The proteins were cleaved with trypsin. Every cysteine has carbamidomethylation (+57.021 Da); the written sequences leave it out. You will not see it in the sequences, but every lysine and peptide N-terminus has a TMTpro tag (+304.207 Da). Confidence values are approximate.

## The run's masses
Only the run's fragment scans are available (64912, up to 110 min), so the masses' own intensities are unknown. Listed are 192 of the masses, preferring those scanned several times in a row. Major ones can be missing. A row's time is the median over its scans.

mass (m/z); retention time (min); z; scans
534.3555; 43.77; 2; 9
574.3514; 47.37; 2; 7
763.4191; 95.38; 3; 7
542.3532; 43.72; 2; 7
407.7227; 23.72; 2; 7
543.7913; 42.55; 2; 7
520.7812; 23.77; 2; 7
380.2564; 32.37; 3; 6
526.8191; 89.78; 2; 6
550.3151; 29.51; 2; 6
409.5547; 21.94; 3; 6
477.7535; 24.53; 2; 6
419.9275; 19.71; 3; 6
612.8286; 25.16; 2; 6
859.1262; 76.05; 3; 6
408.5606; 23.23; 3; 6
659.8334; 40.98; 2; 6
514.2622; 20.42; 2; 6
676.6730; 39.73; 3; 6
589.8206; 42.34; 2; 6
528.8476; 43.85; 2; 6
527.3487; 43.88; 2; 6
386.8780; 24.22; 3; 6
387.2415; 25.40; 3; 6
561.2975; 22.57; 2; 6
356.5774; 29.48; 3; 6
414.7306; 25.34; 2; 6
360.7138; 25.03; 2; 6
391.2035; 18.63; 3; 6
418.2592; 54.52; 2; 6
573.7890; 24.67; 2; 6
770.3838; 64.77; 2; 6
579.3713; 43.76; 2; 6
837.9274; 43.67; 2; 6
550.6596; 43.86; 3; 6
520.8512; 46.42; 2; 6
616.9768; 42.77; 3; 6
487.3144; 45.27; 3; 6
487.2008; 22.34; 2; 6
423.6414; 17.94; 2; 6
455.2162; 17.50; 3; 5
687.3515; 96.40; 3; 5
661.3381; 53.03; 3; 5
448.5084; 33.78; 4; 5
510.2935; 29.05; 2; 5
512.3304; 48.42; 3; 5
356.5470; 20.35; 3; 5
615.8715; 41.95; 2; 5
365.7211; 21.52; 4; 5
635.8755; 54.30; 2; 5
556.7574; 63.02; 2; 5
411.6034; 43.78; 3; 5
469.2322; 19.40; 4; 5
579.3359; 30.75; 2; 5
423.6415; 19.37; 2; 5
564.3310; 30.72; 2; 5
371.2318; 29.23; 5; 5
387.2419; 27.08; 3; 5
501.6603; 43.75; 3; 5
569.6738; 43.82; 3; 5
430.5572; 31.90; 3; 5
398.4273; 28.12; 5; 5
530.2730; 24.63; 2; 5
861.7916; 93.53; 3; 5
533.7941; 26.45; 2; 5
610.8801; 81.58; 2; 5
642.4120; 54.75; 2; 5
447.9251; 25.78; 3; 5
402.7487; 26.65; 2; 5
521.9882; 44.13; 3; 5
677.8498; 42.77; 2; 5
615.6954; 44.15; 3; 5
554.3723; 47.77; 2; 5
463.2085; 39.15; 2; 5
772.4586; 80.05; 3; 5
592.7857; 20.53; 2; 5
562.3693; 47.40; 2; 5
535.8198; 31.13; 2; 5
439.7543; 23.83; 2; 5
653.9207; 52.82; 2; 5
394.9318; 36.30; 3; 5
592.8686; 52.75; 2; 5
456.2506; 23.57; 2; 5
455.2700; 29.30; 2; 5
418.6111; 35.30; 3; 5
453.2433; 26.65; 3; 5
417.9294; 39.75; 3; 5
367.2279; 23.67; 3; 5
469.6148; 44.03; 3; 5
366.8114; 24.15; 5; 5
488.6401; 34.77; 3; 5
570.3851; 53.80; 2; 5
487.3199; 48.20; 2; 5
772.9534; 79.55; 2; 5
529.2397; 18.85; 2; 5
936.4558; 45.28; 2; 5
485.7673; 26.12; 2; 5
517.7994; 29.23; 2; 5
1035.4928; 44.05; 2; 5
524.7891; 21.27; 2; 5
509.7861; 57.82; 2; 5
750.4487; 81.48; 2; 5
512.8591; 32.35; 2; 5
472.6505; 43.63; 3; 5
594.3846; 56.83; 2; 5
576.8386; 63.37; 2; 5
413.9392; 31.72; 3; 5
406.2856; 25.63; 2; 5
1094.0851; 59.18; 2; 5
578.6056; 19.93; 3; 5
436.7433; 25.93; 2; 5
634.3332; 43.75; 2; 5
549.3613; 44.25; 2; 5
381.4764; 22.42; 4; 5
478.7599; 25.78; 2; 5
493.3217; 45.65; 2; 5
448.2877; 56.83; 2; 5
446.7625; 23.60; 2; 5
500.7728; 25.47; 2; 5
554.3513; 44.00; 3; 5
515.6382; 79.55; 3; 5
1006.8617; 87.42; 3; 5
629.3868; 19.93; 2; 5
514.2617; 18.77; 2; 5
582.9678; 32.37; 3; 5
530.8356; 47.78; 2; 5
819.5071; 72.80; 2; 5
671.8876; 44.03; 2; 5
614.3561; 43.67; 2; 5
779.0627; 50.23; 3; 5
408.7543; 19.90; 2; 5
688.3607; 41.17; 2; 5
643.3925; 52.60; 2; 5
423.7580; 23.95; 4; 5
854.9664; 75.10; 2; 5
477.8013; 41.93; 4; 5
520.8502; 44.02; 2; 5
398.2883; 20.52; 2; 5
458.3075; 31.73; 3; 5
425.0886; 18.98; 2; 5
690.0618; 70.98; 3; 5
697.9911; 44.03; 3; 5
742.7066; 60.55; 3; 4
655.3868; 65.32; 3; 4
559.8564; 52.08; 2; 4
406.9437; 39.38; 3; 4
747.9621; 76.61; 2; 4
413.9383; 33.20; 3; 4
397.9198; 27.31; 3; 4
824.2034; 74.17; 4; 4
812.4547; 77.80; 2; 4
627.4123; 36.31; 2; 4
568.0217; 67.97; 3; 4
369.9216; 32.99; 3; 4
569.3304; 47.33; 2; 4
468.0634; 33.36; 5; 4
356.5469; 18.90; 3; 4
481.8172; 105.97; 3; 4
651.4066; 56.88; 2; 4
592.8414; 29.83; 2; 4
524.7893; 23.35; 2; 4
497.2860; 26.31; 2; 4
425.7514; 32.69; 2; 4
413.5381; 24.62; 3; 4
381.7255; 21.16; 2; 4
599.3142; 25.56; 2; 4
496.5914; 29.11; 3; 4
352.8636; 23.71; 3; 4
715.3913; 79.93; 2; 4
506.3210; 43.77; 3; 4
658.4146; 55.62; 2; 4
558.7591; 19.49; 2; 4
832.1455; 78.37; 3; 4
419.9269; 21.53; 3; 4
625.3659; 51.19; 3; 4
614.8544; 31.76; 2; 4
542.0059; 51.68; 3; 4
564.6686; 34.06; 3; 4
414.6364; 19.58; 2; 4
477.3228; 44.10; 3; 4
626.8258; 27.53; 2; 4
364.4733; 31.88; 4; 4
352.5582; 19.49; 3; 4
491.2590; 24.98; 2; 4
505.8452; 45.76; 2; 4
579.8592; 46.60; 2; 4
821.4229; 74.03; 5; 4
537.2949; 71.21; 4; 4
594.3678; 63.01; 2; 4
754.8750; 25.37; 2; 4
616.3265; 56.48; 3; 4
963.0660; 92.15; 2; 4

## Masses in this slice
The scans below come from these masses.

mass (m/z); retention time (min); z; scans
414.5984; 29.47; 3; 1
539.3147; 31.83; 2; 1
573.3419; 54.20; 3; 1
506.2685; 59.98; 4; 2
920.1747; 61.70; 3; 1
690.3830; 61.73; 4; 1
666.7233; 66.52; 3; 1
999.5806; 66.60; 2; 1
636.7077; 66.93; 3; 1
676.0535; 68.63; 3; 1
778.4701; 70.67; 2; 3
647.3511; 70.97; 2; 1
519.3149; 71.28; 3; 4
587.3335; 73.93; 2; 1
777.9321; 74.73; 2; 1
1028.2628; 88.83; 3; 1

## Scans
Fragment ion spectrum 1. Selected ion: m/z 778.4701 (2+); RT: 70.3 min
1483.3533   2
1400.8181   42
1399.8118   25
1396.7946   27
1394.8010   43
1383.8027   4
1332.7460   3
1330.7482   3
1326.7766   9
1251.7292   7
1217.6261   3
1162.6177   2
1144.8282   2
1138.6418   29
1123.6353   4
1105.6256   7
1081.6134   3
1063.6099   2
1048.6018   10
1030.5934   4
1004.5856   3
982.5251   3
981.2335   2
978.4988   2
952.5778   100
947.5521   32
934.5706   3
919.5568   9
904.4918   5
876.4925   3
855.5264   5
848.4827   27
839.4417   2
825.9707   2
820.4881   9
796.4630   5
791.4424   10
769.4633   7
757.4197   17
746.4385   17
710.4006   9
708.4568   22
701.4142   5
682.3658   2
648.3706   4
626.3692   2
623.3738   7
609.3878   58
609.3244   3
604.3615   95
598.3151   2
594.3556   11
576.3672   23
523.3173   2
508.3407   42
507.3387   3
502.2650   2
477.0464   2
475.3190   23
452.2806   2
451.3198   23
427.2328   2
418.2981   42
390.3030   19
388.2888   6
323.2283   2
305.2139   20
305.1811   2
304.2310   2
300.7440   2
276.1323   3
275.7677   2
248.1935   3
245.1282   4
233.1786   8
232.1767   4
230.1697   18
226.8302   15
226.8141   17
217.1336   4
Leading candidate: LGEPFVTGK
Confidence: confident
Runners-up: none close
Peak assignments: 451.3198 (y1); 508.3407 (y2); 609.3878 (y3); 708.4568 (y4); 855.5264 (y5); 952.5778 (y6); 1081.6134 (y7); 1138.6418 (y8); 418.2981 (b1); 475.3190 (b2); 604.3615 (b3); 701.4142 (b4); 848.4827 (b5); 947.5521 (b6); 1048.6018 (b7); 1105.6256 (b8); 934.5706 (y6-H2O); 1063.6099 (y7-H2O); 1030.5934 (b7-H2O); 390.3030 (a1); 576.3672 (a3); 820.4881 (a5); 919.5568 (a6); 769.4633 (precursor-H2O 2+); 217.1336 (internal PF-CO); 245.1282 (internal PF); 502.2650 (internal PFVTG); 305.2139 (cleaved tag)

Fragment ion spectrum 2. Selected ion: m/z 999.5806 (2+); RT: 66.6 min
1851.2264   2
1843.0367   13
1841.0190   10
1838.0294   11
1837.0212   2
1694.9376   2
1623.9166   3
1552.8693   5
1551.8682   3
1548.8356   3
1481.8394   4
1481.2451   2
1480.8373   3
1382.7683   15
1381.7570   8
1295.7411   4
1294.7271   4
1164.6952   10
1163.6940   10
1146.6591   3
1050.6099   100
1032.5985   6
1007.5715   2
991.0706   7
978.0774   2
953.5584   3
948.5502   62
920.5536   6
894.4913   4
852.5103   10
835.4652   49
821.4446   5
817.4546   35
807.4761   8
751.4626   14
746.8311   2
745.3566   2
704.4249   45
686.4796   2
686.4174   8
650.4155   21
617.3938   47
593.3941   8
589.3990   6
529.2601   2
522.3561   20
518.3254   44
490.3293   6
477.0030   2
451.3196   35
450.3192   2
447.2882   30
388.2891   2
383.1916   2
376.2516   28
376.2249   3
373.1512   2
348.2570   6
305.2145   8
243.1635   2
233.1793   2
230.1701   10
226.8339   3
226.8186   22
Leading candidate: AAAVSMIPTTTGAAK
Confidence: confident
Runners-up: none close
Peak assignments: 451.3196 (y1); 522.3561 (y2); 593.3941 (y3); 650.4155 (y4); 751.4626 (y5); 852.5103 (y6); 953.5584 (y7); 1050.6099 (y8); 1163.6940 (y9); 1294.7271 (y10); 1381.7570 (y11); 1480.8373 (y12); 1551.8682 (y13); 376.2516 (b1); 447.2882 (b2); 518.3254 (b3); 617.3938 (b4); 704.4249 (b5); 835.4652 (b6); 948.5502 (b7); 1146.6591 (b9); 1032.5985 (y8-H2O); 686.4174 (b5-H2O); 817.4546 (b6-H2O); 348.2570 (a1); 490.3293 (a3); 589.3990 (a4); 807.4761 (a6); 920.5536 (a7); 991.0706 (precursor-NH3 2+); 529.2601 (internal PTTTGA); 305.2145 (cleaved tag); 1164.6952 (y9 13C); 1295.7411 (y10 13C); 1481.8394 (y12 13C)

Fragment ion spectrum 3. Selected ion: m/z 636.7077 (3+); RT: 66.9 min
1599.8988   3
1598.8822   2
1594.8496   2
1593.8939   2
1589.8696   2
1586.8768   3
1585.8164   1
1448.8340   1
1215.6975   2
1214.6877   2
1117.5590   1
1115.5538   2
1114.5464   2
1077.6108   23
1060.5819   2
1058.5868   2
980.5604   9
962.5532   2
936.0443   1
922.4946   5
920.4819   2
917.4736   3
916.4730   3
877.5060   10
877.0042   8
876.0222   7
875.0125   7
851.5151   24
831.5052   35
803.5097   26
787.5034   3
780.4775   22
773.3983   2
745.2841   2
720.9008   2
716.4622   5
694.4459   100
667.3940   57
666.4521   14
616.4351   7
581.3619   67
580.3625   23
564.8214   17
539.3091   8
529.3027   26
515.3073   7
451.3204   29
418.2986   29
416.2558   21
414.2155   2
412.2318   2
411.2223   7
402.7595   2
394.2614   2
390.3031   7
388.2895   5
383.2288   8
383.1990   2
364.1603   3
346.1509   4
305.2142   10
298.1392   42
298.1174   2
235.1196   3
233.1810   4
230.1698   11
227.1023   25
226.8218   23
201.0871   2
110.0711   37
Leading candidate: LYLHPEALSEK
Confidence: confident
Runners-up: none close
Peak assignments: 451.3204 (y1); 580.3625 (y2); 667.3940 (y3); 780.4775 (y4); 851.5151 (y5); 980.5604 (y6); 1077.6108 (y7); 539.3091 (y7 2+); 418.2986 (b1); 581.3619 (b2); 694.4459 (b3); 831.5052 (b4); 416.2558 (b4 2+); 529.3027 (b6 2+); 564.8214 (b7 2+); 962.5532 (y6-H2O); 1060.5819 (y7-NH3); 390.3031 (a1); 666.4521 (a3); 803.5097 (a4); 201.0871 (internal EA); 227.1023 (internal PE); 235.1196 (internal HP); 298.1392 (internal PEA); 346.1509 (internal HPE-H2O); 364.1603 (internal HPE); 411.2223 (internal PEAL); 414.2155 (internal YLH); 110.0711 (H immonium); 305.2142 (cleaved tag)

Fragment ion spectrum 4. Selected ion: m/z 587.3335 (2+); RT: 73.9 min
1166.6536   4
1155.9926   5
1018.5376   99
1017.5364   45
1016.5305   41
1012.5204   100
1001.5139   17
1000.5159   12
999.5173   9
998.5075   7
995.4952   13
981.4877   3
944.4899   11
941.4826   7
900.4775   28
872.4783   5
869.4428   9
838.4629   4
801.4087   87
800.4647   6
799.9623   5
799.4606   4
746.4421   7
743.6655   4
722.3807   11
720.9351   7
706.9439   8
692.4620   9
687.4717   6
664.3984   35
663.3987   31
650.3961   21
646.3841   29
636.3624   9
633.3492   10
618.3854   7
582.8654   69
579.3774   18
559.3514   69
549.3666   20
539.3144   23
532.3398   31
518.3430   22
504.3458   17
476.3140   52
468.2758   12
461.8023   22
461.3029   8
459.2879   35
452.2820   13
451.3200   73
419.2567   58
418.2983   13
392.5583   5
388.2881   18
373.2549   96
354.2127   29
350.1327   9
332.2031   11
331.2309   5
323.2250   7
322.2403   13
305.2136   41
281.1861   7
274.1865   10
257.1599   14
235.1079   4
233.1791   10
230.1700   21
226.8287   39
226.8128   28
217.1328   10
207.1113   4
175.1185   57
Leading candidate: FSFDVVR
Confidence: probable
Runners-up: none close
Peak assignments: 175.1185 (y1); 274.1865 (y2); 373.2549 (y3); 722.3807 (y6); 452.2820 (b1); 539.3144 (b2); 801.4087 (b4); 900.4775 (b5); 257.1599 (y2-NH3); 872.4783 (a5); 305.2136 (cleaved tag)

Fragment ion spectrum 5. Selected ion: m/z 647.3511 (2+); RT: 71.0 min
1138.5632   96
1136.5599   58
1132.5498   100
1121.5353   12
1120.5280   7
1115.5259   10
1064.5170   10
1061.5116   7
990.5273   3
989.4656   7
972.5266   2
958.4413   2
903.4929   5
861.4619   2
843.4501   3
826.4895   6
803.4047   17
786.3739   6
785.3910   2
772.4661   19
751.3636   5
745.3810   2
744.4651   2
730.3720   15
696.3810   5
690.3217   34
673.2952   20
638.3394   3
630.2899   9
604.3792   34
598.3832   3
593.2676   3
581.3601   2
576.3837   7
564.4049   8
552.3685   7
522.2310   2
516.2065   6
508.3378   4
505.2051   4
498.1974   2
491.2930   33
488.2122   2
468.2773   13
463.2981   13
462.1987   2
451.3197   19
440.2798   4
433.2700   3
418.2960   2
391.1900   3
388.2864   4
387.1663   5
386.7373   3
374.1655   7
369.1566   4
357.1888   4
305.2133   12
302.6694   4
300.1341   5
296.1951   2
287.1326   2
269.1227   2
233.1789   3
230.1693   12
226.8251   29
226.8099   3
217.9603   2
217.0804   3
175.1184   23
Leading candidate: WLPAMSER
Confidence: confident
Runners-up: none close
Peak assignments: 175.1184 (y1); 391.1900 (y3); 522.2310 (y4); 593.2676 (y5); 690.3217 (y6); 803.4047 (y7); 491.2930 (b1); 604.3792 (b2); 772.4661 (b4); 903.4929 (b5); 990.5273 (b6); 287.1326 (y2-NH3); 374.1655 (y3-NH3); 505.2051 (y4-NH3); 673.2952 (y6-NH3); 785.3910 (y7-H2O); 786.3739 (y7-NH3); 972.5266 (b6-H2O); 463.2981 (a1); 576.3837 (a2); 744.4651 (a4); 638.3394 (precursor-H2O 2+); 300.1341 (internal PAM); 387.1663 (internal PAMS); 516.2065 (internal PAMSE); 305.2133 (cleaved tag)

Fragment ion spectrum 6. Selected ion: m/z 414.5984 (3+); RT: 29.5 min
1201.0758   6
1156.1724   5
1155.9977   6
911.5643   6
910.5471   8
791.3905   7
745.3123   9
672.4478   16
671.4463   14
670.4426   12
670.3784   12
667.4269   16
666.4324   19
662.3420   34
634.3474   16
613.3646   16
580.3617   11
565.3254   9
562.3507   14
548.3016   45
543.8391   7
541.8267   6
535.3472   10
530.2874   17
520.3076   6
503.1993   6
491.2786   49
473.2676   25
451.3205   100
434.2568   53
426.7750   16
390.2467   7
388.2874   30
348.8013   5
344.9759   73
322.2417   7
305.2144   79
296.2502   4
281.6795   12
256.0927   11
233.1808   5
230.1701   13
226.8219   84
Leading candidate: unknown

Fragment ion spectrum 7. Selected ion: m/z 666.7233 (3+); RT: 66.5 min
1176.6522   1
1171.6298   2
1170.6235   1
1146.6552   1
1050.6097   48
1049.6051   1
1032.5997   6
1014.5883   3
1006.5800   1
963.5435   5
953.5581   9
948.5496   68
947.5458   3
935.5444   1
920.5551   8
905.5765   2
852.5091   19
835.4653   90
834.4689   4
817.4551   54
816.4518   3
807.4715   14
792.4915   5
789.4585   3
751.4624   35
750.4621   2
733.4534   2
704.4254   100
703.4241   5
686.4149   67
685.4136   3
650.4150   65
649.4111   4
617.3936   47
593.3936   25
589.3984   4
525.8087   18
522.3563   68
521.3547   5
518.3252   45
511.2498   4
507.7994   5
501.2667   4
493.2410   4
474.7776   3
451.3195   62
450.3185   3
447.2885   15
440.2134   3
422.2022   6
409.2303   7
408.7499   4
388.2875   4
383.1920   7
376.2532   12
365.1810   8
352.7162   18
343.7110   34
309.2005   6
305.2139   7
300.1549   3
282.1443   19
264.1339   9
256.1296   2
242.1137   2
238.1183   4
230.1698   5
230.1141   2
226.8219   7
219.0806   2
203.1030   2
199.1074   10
Same neutral mass as scan 2, in a different charge state and at about the same time. Recurring here: scan 2's y1, y2, y3, y4, y5, y6, y7 and y8.
Leading candidate: AAAVSMIPTTTGAAK
Confidence: confident
Runners-up: none close
Peak assignments: 451.3195 (y1); 522.3563 (y2); 593.3936 (y3); 650.4150 (y4); 751.4624 (y5); 852.5091 (y6); 953.5581 (y7); 1050.6097 (y8); 525.8087 (y8 2+); 376.2532 (b1); 447.2885 (b2); 518.3252 (b3); 617.3936 (b4); 704.4254 (b5); 835.4653 (b6); 948.5496 (b7); 1146.6552 (b9); 733.4534 (y5-H2O); 935.5444 (y7-H2O); 1032.5997 (y8-H2O); 686.4149 (b5-H2O); 817.4551 (b6-H2O); 589.3984 (a4); 807.4715 (a6); 920.5551 (a7); 199.1074 (internal PT); 203.1030 (internal TT); 219.0806 (internal SM); 230.1141 (internal TGA); 282.1443 (internal PTT-H2O); 300.1549 (internal PTT); 305.2139 (cleaved tag)

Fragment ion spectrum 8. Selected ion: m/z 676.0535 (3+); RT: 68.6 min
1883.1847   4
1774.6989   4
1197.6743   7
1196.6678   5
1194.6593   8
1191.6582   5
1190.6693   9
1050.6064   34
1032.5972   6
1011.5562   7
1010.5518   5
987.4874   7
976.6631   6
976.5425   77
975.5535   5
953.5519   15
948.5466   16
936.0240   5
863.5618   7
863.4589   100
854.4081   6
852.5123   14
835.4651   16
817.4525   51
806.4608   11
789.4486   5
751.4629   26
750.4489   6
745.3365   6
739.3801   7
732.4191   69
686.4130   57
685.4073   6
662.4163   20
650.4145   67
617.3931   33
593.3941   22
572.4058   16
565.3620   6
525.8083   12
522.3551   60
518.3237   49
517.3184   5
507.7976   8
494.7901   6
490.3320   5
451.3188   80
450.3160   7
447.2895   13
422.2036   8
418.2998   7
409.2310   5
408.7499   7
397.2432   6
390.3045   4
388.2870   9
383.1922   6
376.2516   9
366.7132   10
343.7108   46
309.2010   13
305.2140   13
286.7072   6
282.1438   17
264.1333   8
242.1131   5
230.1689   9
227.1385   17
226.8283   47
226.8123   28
Relative to scan 7, this peptide measures about 27.99 Da heavier. Shared peaks include that scan's y2, y3, y4, y5, y6, y7, y8 and y8 2+. Shifted by that mass: scan 7's b5 to 732.4191, b6 to 863.4589, b7 to 976.5425.
Leading candidate: AAAVS[+27.9949]MIPTTTGAAK
Confidence: probable
Runners-up: none close
Peak assignments: 451.3188 (y1); 522.3551 (y2); 593.3941 (y3); 650.4145 (y4); 751.4629 (y5); 852.5123 (y6); 953.5519 (y7); 1050.6064 (y8); 525.8083 (y8 2+); 376.2516 (b1); 447.2895 (b2); 518.3237 (b3); 617.3931 (b4); 732.4191 (b5); 863.4589 (b6); 976.5425 (b7); 1032.5972 (y8-H2O); 490.3320 (a3); 835.4651 (a6); 948.5466 (a7); 305.2140 (cleaved tag)

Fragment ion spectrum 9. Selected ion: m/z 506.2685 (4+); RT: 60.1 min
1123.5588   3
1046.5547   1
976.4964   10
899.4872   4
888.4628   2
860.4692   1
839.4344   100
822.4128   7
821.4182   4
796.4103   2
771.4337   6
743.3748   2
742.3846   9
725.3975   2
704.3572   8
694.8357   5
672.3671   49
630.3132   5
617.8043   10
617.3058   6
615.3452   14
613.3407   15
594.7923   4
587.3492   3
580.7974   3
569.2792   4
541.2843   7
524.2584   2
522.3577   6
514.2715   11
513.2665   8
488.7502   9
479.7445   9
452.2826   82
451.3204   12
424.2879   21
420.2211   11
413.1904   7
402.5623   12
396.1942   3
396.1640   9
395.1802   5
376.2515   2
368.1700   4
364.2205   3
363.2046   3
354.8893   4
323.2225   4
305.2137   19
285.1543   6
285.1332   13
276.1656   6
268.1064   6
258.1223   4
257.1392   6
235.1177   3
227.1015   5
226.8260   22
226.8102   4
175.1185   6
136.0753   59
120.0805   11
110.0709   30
Leading candidate: FYGVQFHPEVTHTR
Confidence: confident
Runners-up: none close
Peak assignments: 175.1185 (y1); 276.1656 (y2); 514.2715 (y4); 613.3407 (y5); 742.3846 (y6); 839.4344 (y7); 420.2211 (y7 2+); 976.4964 (y8); 488.7502 (y8 2+); 1123.5588 (y9); 704.3572 (y12 2+); 524.2584 (y13 3+); 452.2826 (b1); 615.3452 (b2); 672.3671 (b3); 771.4337 (b4); 899.4872 (b5); 1046.5547 (b6); 396.1942 (y3-NH3); 821.4182 (y7-H2O); 822.4128 (y7-NH3); 479.7445 (y8-H2O 2+); 617.3058 (y10-H2O 2+); 617.8043 (y10-NH3 2+); 796.4103 (b11-H2O 2+); 424.2879 (a1); 587.3492 (a2); 227.1015 (internal PE); 235.1177 (internal HP); 257.1392 (internal FH-CO); 285.1332 (internal FH); 285.1543 (internal GVQ); 413.1904 (internal QFH); 110.0709 (H immonium); 120.0805 (F immonium); 136.0753 (Y immonium); 305.2137 (cleaved tag)

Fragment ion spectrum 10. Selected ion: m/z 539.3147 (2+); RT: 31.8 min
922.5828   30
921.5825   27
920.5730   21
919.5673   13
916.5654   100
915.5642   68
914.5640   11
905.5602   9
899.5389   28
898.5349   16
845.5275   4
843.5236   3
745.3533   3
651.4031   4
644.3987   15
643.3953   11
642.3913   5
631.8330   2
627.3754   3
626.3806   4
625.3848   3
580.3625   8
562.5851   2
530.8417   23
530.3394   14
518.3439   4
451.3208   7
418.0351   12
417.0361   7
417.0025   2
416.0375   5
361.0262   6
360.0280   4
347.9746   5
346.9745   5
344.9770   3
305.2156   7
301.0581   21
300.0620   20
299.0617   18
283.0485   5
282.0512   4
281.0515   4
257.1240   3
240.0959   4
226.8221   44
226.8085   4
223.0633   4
Leading candidate: none found

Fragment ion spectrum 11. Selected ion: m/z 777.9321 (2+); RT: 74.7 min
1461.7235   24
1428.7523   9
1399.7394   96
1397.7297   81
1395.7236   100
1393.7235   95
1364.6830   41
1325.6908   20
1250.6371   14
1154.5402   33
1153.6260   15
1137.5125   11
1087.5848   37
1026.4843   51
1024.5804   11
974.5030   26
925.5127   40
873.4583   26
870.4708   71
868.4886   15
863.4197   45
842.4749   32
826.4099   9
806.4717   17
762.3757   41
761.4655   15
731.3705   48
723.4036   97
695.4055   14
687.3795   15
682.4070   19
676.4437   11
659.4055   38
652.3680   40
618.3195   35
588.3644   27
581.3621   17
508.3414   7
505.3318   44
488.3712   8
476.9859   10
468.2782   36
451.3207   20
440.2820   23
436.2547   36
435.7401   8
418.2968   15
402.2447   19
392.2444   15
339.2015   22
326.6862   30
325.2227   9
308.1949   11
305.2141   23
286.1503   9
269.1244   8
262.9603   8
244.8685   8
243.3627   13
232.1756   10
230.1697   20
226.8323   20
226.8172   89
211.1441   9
Leading candidate: YLTWGVEVQR
Confidence: confident
Runners-up: none close
Peak assignments: 402.2447 (y3); 687.3795 (y6); 873.4583 (y7); 974.5030 (y8); 1087.5848 (y9); 468.2782 (b1); 581.3621 (b2); 682.4070 (b3); 868.4886 (b4); 925.5127 (b5); 1024.5804 (b6); 1153.6260 (b7); 286.1503 (y2-NH3); 440.2820 (a1); 305.2141 (cleaved tag)

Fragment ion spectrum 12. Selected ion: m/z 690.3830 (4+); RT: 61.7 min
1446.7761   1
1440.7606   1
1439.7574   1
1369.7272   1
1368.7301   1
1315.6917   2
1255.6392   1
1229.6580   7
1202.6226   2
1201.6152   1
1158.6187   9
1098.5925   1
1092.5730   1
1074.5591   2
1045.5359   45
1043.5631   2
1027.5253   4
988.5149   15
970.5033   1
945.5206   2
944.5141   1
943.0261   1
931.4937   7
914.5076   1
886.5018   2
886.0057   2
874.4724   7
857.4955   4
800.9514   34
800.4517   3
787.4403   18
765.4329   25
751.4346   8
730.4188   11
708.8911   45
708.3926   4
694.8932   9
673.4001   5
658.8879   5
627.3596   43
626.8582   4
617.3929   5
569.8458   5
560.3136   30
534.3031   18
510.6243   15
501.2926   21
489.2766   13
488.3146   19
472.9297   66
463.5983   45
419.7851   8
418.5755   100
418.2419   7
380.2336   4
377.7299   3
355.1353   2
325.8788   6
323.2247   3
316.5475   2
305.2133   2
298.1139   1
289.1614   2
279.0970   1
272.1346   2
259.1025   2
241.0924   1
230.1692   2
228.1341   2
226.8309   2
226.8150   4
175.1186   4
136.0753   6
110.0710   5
Leading candidate: TKHYDYIAIGGGSGGIASINR
Confidence: confident
Runners-up: none close
Peak assignments: 175.1186 (y1); 289.1614 (y2); 489.2766 (y4); 560.3136 (y5); 673.4001 (y6); 730.4188 (y7); 787.4403 (y8); 874.4724 (y9); 931.4937 (y10); 988.5149 (y11); 1045.5359 (y12); 1158.6187 (y13); 1229.6580 (y14); 419.7851 (b2 2+); 488.3146 (b3 2+); 325.8788 (b3 3+); 569.8458 (b4 2+); 380.2336 (b4 3+); 627.3596 (b5 2+); 418.5755 (b5 3+); 708.8911 (b6 2+); 472.9297 (b6 3+); 765.4329 (b7 2+); 510.6243 (b7 3+); 800.9514 (b8 2+); 534.3031 (b8 3+); 857.4955 (b9 2+); 886.0057 (b10 2+); 914.5076 (b11 2+); 943.0261 (b12 2+); 1043.5631 (b15 2+); 272.1346 (y2-NH3); 970.5033 (y11-H2O); 1027.5253 (y12-H2O); 228.1341 (internal IN); 259.1025 (internal GGGS); 279.0970 (internal YD); 110.0710 (H immonium); 136.0753 (Y immonium); 305.2133 (cleaved tag); 886.5018 (b10 2+ 13C)

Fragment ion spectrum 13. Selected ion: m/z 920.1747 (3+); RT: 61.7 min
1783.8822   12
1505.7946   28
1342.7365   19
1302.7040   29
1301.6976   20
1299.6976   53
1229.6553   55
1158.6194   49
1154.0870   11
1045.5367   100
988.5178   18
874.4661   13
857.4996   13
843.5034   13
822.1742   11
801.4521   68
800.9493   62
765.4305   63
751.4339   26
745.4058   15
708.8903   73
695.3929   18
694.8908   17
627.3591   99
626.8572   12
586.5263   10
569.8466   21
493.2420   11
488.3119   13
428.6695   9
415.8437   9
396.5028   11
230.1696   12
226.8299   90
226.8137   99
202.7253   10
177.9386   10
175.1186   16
Same neutral mass as scan 12, at another charge and at about the same time. The peaks in common include that scan's b8 2+, b9 2+, y1, y9, y11, y12, y13 and y14.
Leading candidate: TKHYDYIAIGGGSGGIASINR
Confidence: confident
Runners-up: none close
Peak assignments: 175.1186 (y1); 874.4661 (y9); 988.5178 (y11); 1045.5367 (y12); 1158.6194 (y13); 1229.6553 (y14); 1342.7365 (y15); 1505.7946 (y16); 1783.8822 (y18); 488.3119 (b3 2+); 569.8466 (b4 2+); 627.3591 (b5 2+); 708.8903 (b6 2+); 765.4305 (b7 2+); 800.9493 (b8 2+); 857.4996 (b9 2+); 801.4521 (b8 2+ 13C)

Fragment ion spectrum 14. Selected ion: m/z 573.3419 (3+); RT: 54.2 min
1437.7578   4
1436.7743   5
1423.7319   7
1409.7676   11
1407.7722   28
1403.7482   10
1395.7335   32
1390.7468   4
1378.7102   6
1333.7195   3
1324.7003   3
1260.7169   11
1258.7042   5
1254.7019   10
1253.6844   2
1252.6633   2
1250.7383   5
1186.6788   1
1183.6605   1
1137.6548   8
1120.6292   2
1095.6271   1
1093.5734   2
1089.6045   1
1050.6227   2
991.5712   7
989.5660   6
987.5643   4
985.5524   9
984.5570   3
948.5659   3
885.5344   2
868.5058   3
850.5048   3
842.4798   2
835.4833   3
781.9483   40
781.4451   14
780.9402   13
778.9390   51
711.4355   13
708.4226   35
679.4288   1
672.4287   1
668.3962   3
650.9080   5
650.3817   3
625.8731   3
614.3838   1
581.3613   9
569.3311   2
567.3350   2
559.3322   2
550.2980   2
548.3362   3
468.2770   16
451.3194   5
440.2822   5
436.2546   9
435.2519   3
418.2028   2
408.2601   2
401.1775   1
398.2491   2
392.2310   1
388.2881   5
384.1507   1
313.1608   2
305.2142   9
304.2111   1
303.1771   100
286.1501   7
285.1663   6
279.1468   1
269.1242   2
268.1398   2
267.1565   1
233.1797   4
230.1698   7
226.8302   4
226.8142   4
Leading candidate: YISSLKDQR
Confidence: confident
Runners-up: none close
Peak assignments: 303.1771 (y2); 418.2028 (y3); 850.5048 (y4); 1050.6227 (y6); 1137.6548 (y7); 569.3311 (y7 2+); 1250.7383 (y8); 625.8731 (y8 2+); 468.2770 (b1); 581.3613 (b2); 668.3962 (b3); 868.5058 (b5); 650.9080 (b6 2+); 708.4226 (b7 2+); 285.1663 (y2-H2O); 286.1501 (y2-NH3); 401.1775 (y3-NH3); 1120.6292 (y7-NH3); 650.3817 (b3-H2O); 440.2822 (a1); 567.3350 (precursor-H2O 3+); 305.2142 (cleaved tag)

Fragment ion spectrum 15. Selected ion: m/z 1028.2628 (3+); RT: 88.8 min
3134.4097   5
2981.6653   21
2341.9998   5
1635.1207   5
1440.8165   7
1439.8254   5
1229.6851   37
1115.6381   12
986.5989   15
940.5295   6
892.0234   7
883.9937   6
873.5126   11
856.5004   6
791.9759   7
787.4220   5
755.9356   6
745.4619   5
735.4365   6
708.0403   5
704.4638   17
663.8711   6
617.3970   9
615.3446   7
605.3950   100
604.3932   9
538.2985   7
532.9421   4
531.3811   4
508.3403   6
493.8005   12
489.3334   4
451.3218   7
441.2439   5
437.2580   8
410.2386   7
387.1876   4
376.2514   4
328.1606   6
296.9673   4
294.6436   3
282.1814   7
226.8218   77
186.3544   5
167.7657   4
Leading candidate: AIQQQIENPLAQQILSGELVPGK
Confidence: confident
Runners-up: none close
Peak assignments: 451.3218 (y1); 508.3403 (y2); 605.3950 (y3); 704.4638 (y4); 376.2514 (b1); 489.3334 (b2); 617.3970 (b3); 745.4619 (b4); 873.5126 (b5); 986.5989 (b6); 1115.6381 (b7); 1229.6851 (b8); 1439.8254 (b10); 493.8005 (y7-NH3 2+); 282.1814 (internal PLA); 328.1606 (internal AQQ); 387.1876 (internal LSGE); 410.2386 (internal PLAQ); 441.2439 (internal LAQQ); 538.2985 (internal PLAQQ); 1440.8165 (b10 13C)

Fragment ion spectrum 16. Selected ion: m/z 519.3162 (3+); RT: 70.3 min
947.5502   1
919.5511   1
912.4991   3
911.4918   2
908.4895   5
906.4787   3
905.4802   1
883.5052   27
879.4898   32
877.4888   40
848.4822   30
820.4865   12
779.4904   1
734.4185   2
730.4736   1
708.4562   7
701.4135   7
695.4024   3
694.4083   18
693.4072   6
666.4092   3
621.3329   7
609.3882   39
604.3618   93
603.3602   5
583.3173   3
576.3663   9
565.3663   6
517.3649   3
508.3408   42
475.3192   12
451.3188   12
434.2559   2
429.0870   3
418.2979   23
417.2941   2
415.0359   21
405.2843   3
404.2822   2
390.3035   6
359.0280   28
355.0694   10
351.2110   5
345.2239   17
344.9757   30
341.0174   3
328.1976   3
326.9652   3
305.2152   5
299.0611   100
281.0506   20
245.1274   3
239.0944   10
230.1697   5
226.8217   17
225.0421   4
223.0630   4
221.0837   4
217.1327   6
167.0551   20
The same neutral mass as scan 1, in a different charge state and at about the same time. Recurring here: scan 1's b3, b4, b5, b6, y1, y2, y3 and y4.
Leading candidate: LGEPFVTGK
Confidence: confident
Runners-up: none close
Peak assignments: 451.3188 (y1); 508.3408 (y2); 609.3882 (y3); 708.4562 (y4); 418.2979 (b1); 475.3192 (b2); 604.3618 (b3); 701.4135 (b4); 848.4822 (b5); 947.5502 (b6); 390.3035 (a1); 576.3663 (a3); 820.4865 (a5); 919.5511 (a6); 305.2152 (cleaved tag)

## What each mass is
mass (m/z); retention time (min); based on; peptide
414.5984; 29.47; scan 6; not assigned
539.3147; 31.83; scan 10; not assigned
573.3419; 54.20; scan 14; YISSLKDQR
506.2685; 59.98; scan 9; FYGVQFHPEVTHTR
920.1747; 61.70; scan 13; TKHYDYIAIGGGSGGIASINR
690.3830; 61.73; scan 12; TKHYDYIAIGGGSGGIASINR
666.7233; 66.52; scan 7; AAAVSMIPTTTGAAK
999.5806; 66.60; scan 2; AAAVSMIPTTTGAAK
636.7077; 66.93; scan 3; LYLHPEALSEK
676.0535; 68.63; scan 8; AAAVS[+27.9949]MIPTTTGAAK
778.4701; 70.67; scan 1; LGEPFVTGK
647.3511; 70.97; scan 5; WLPAMSER
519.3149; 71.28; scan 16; LGEPFVTGK
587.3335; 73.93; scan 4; FSFDVVR
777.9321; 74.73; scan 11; YLTWGVEVQR
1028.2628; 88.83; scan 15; AIQQQIENPLAQQILSGELVPGK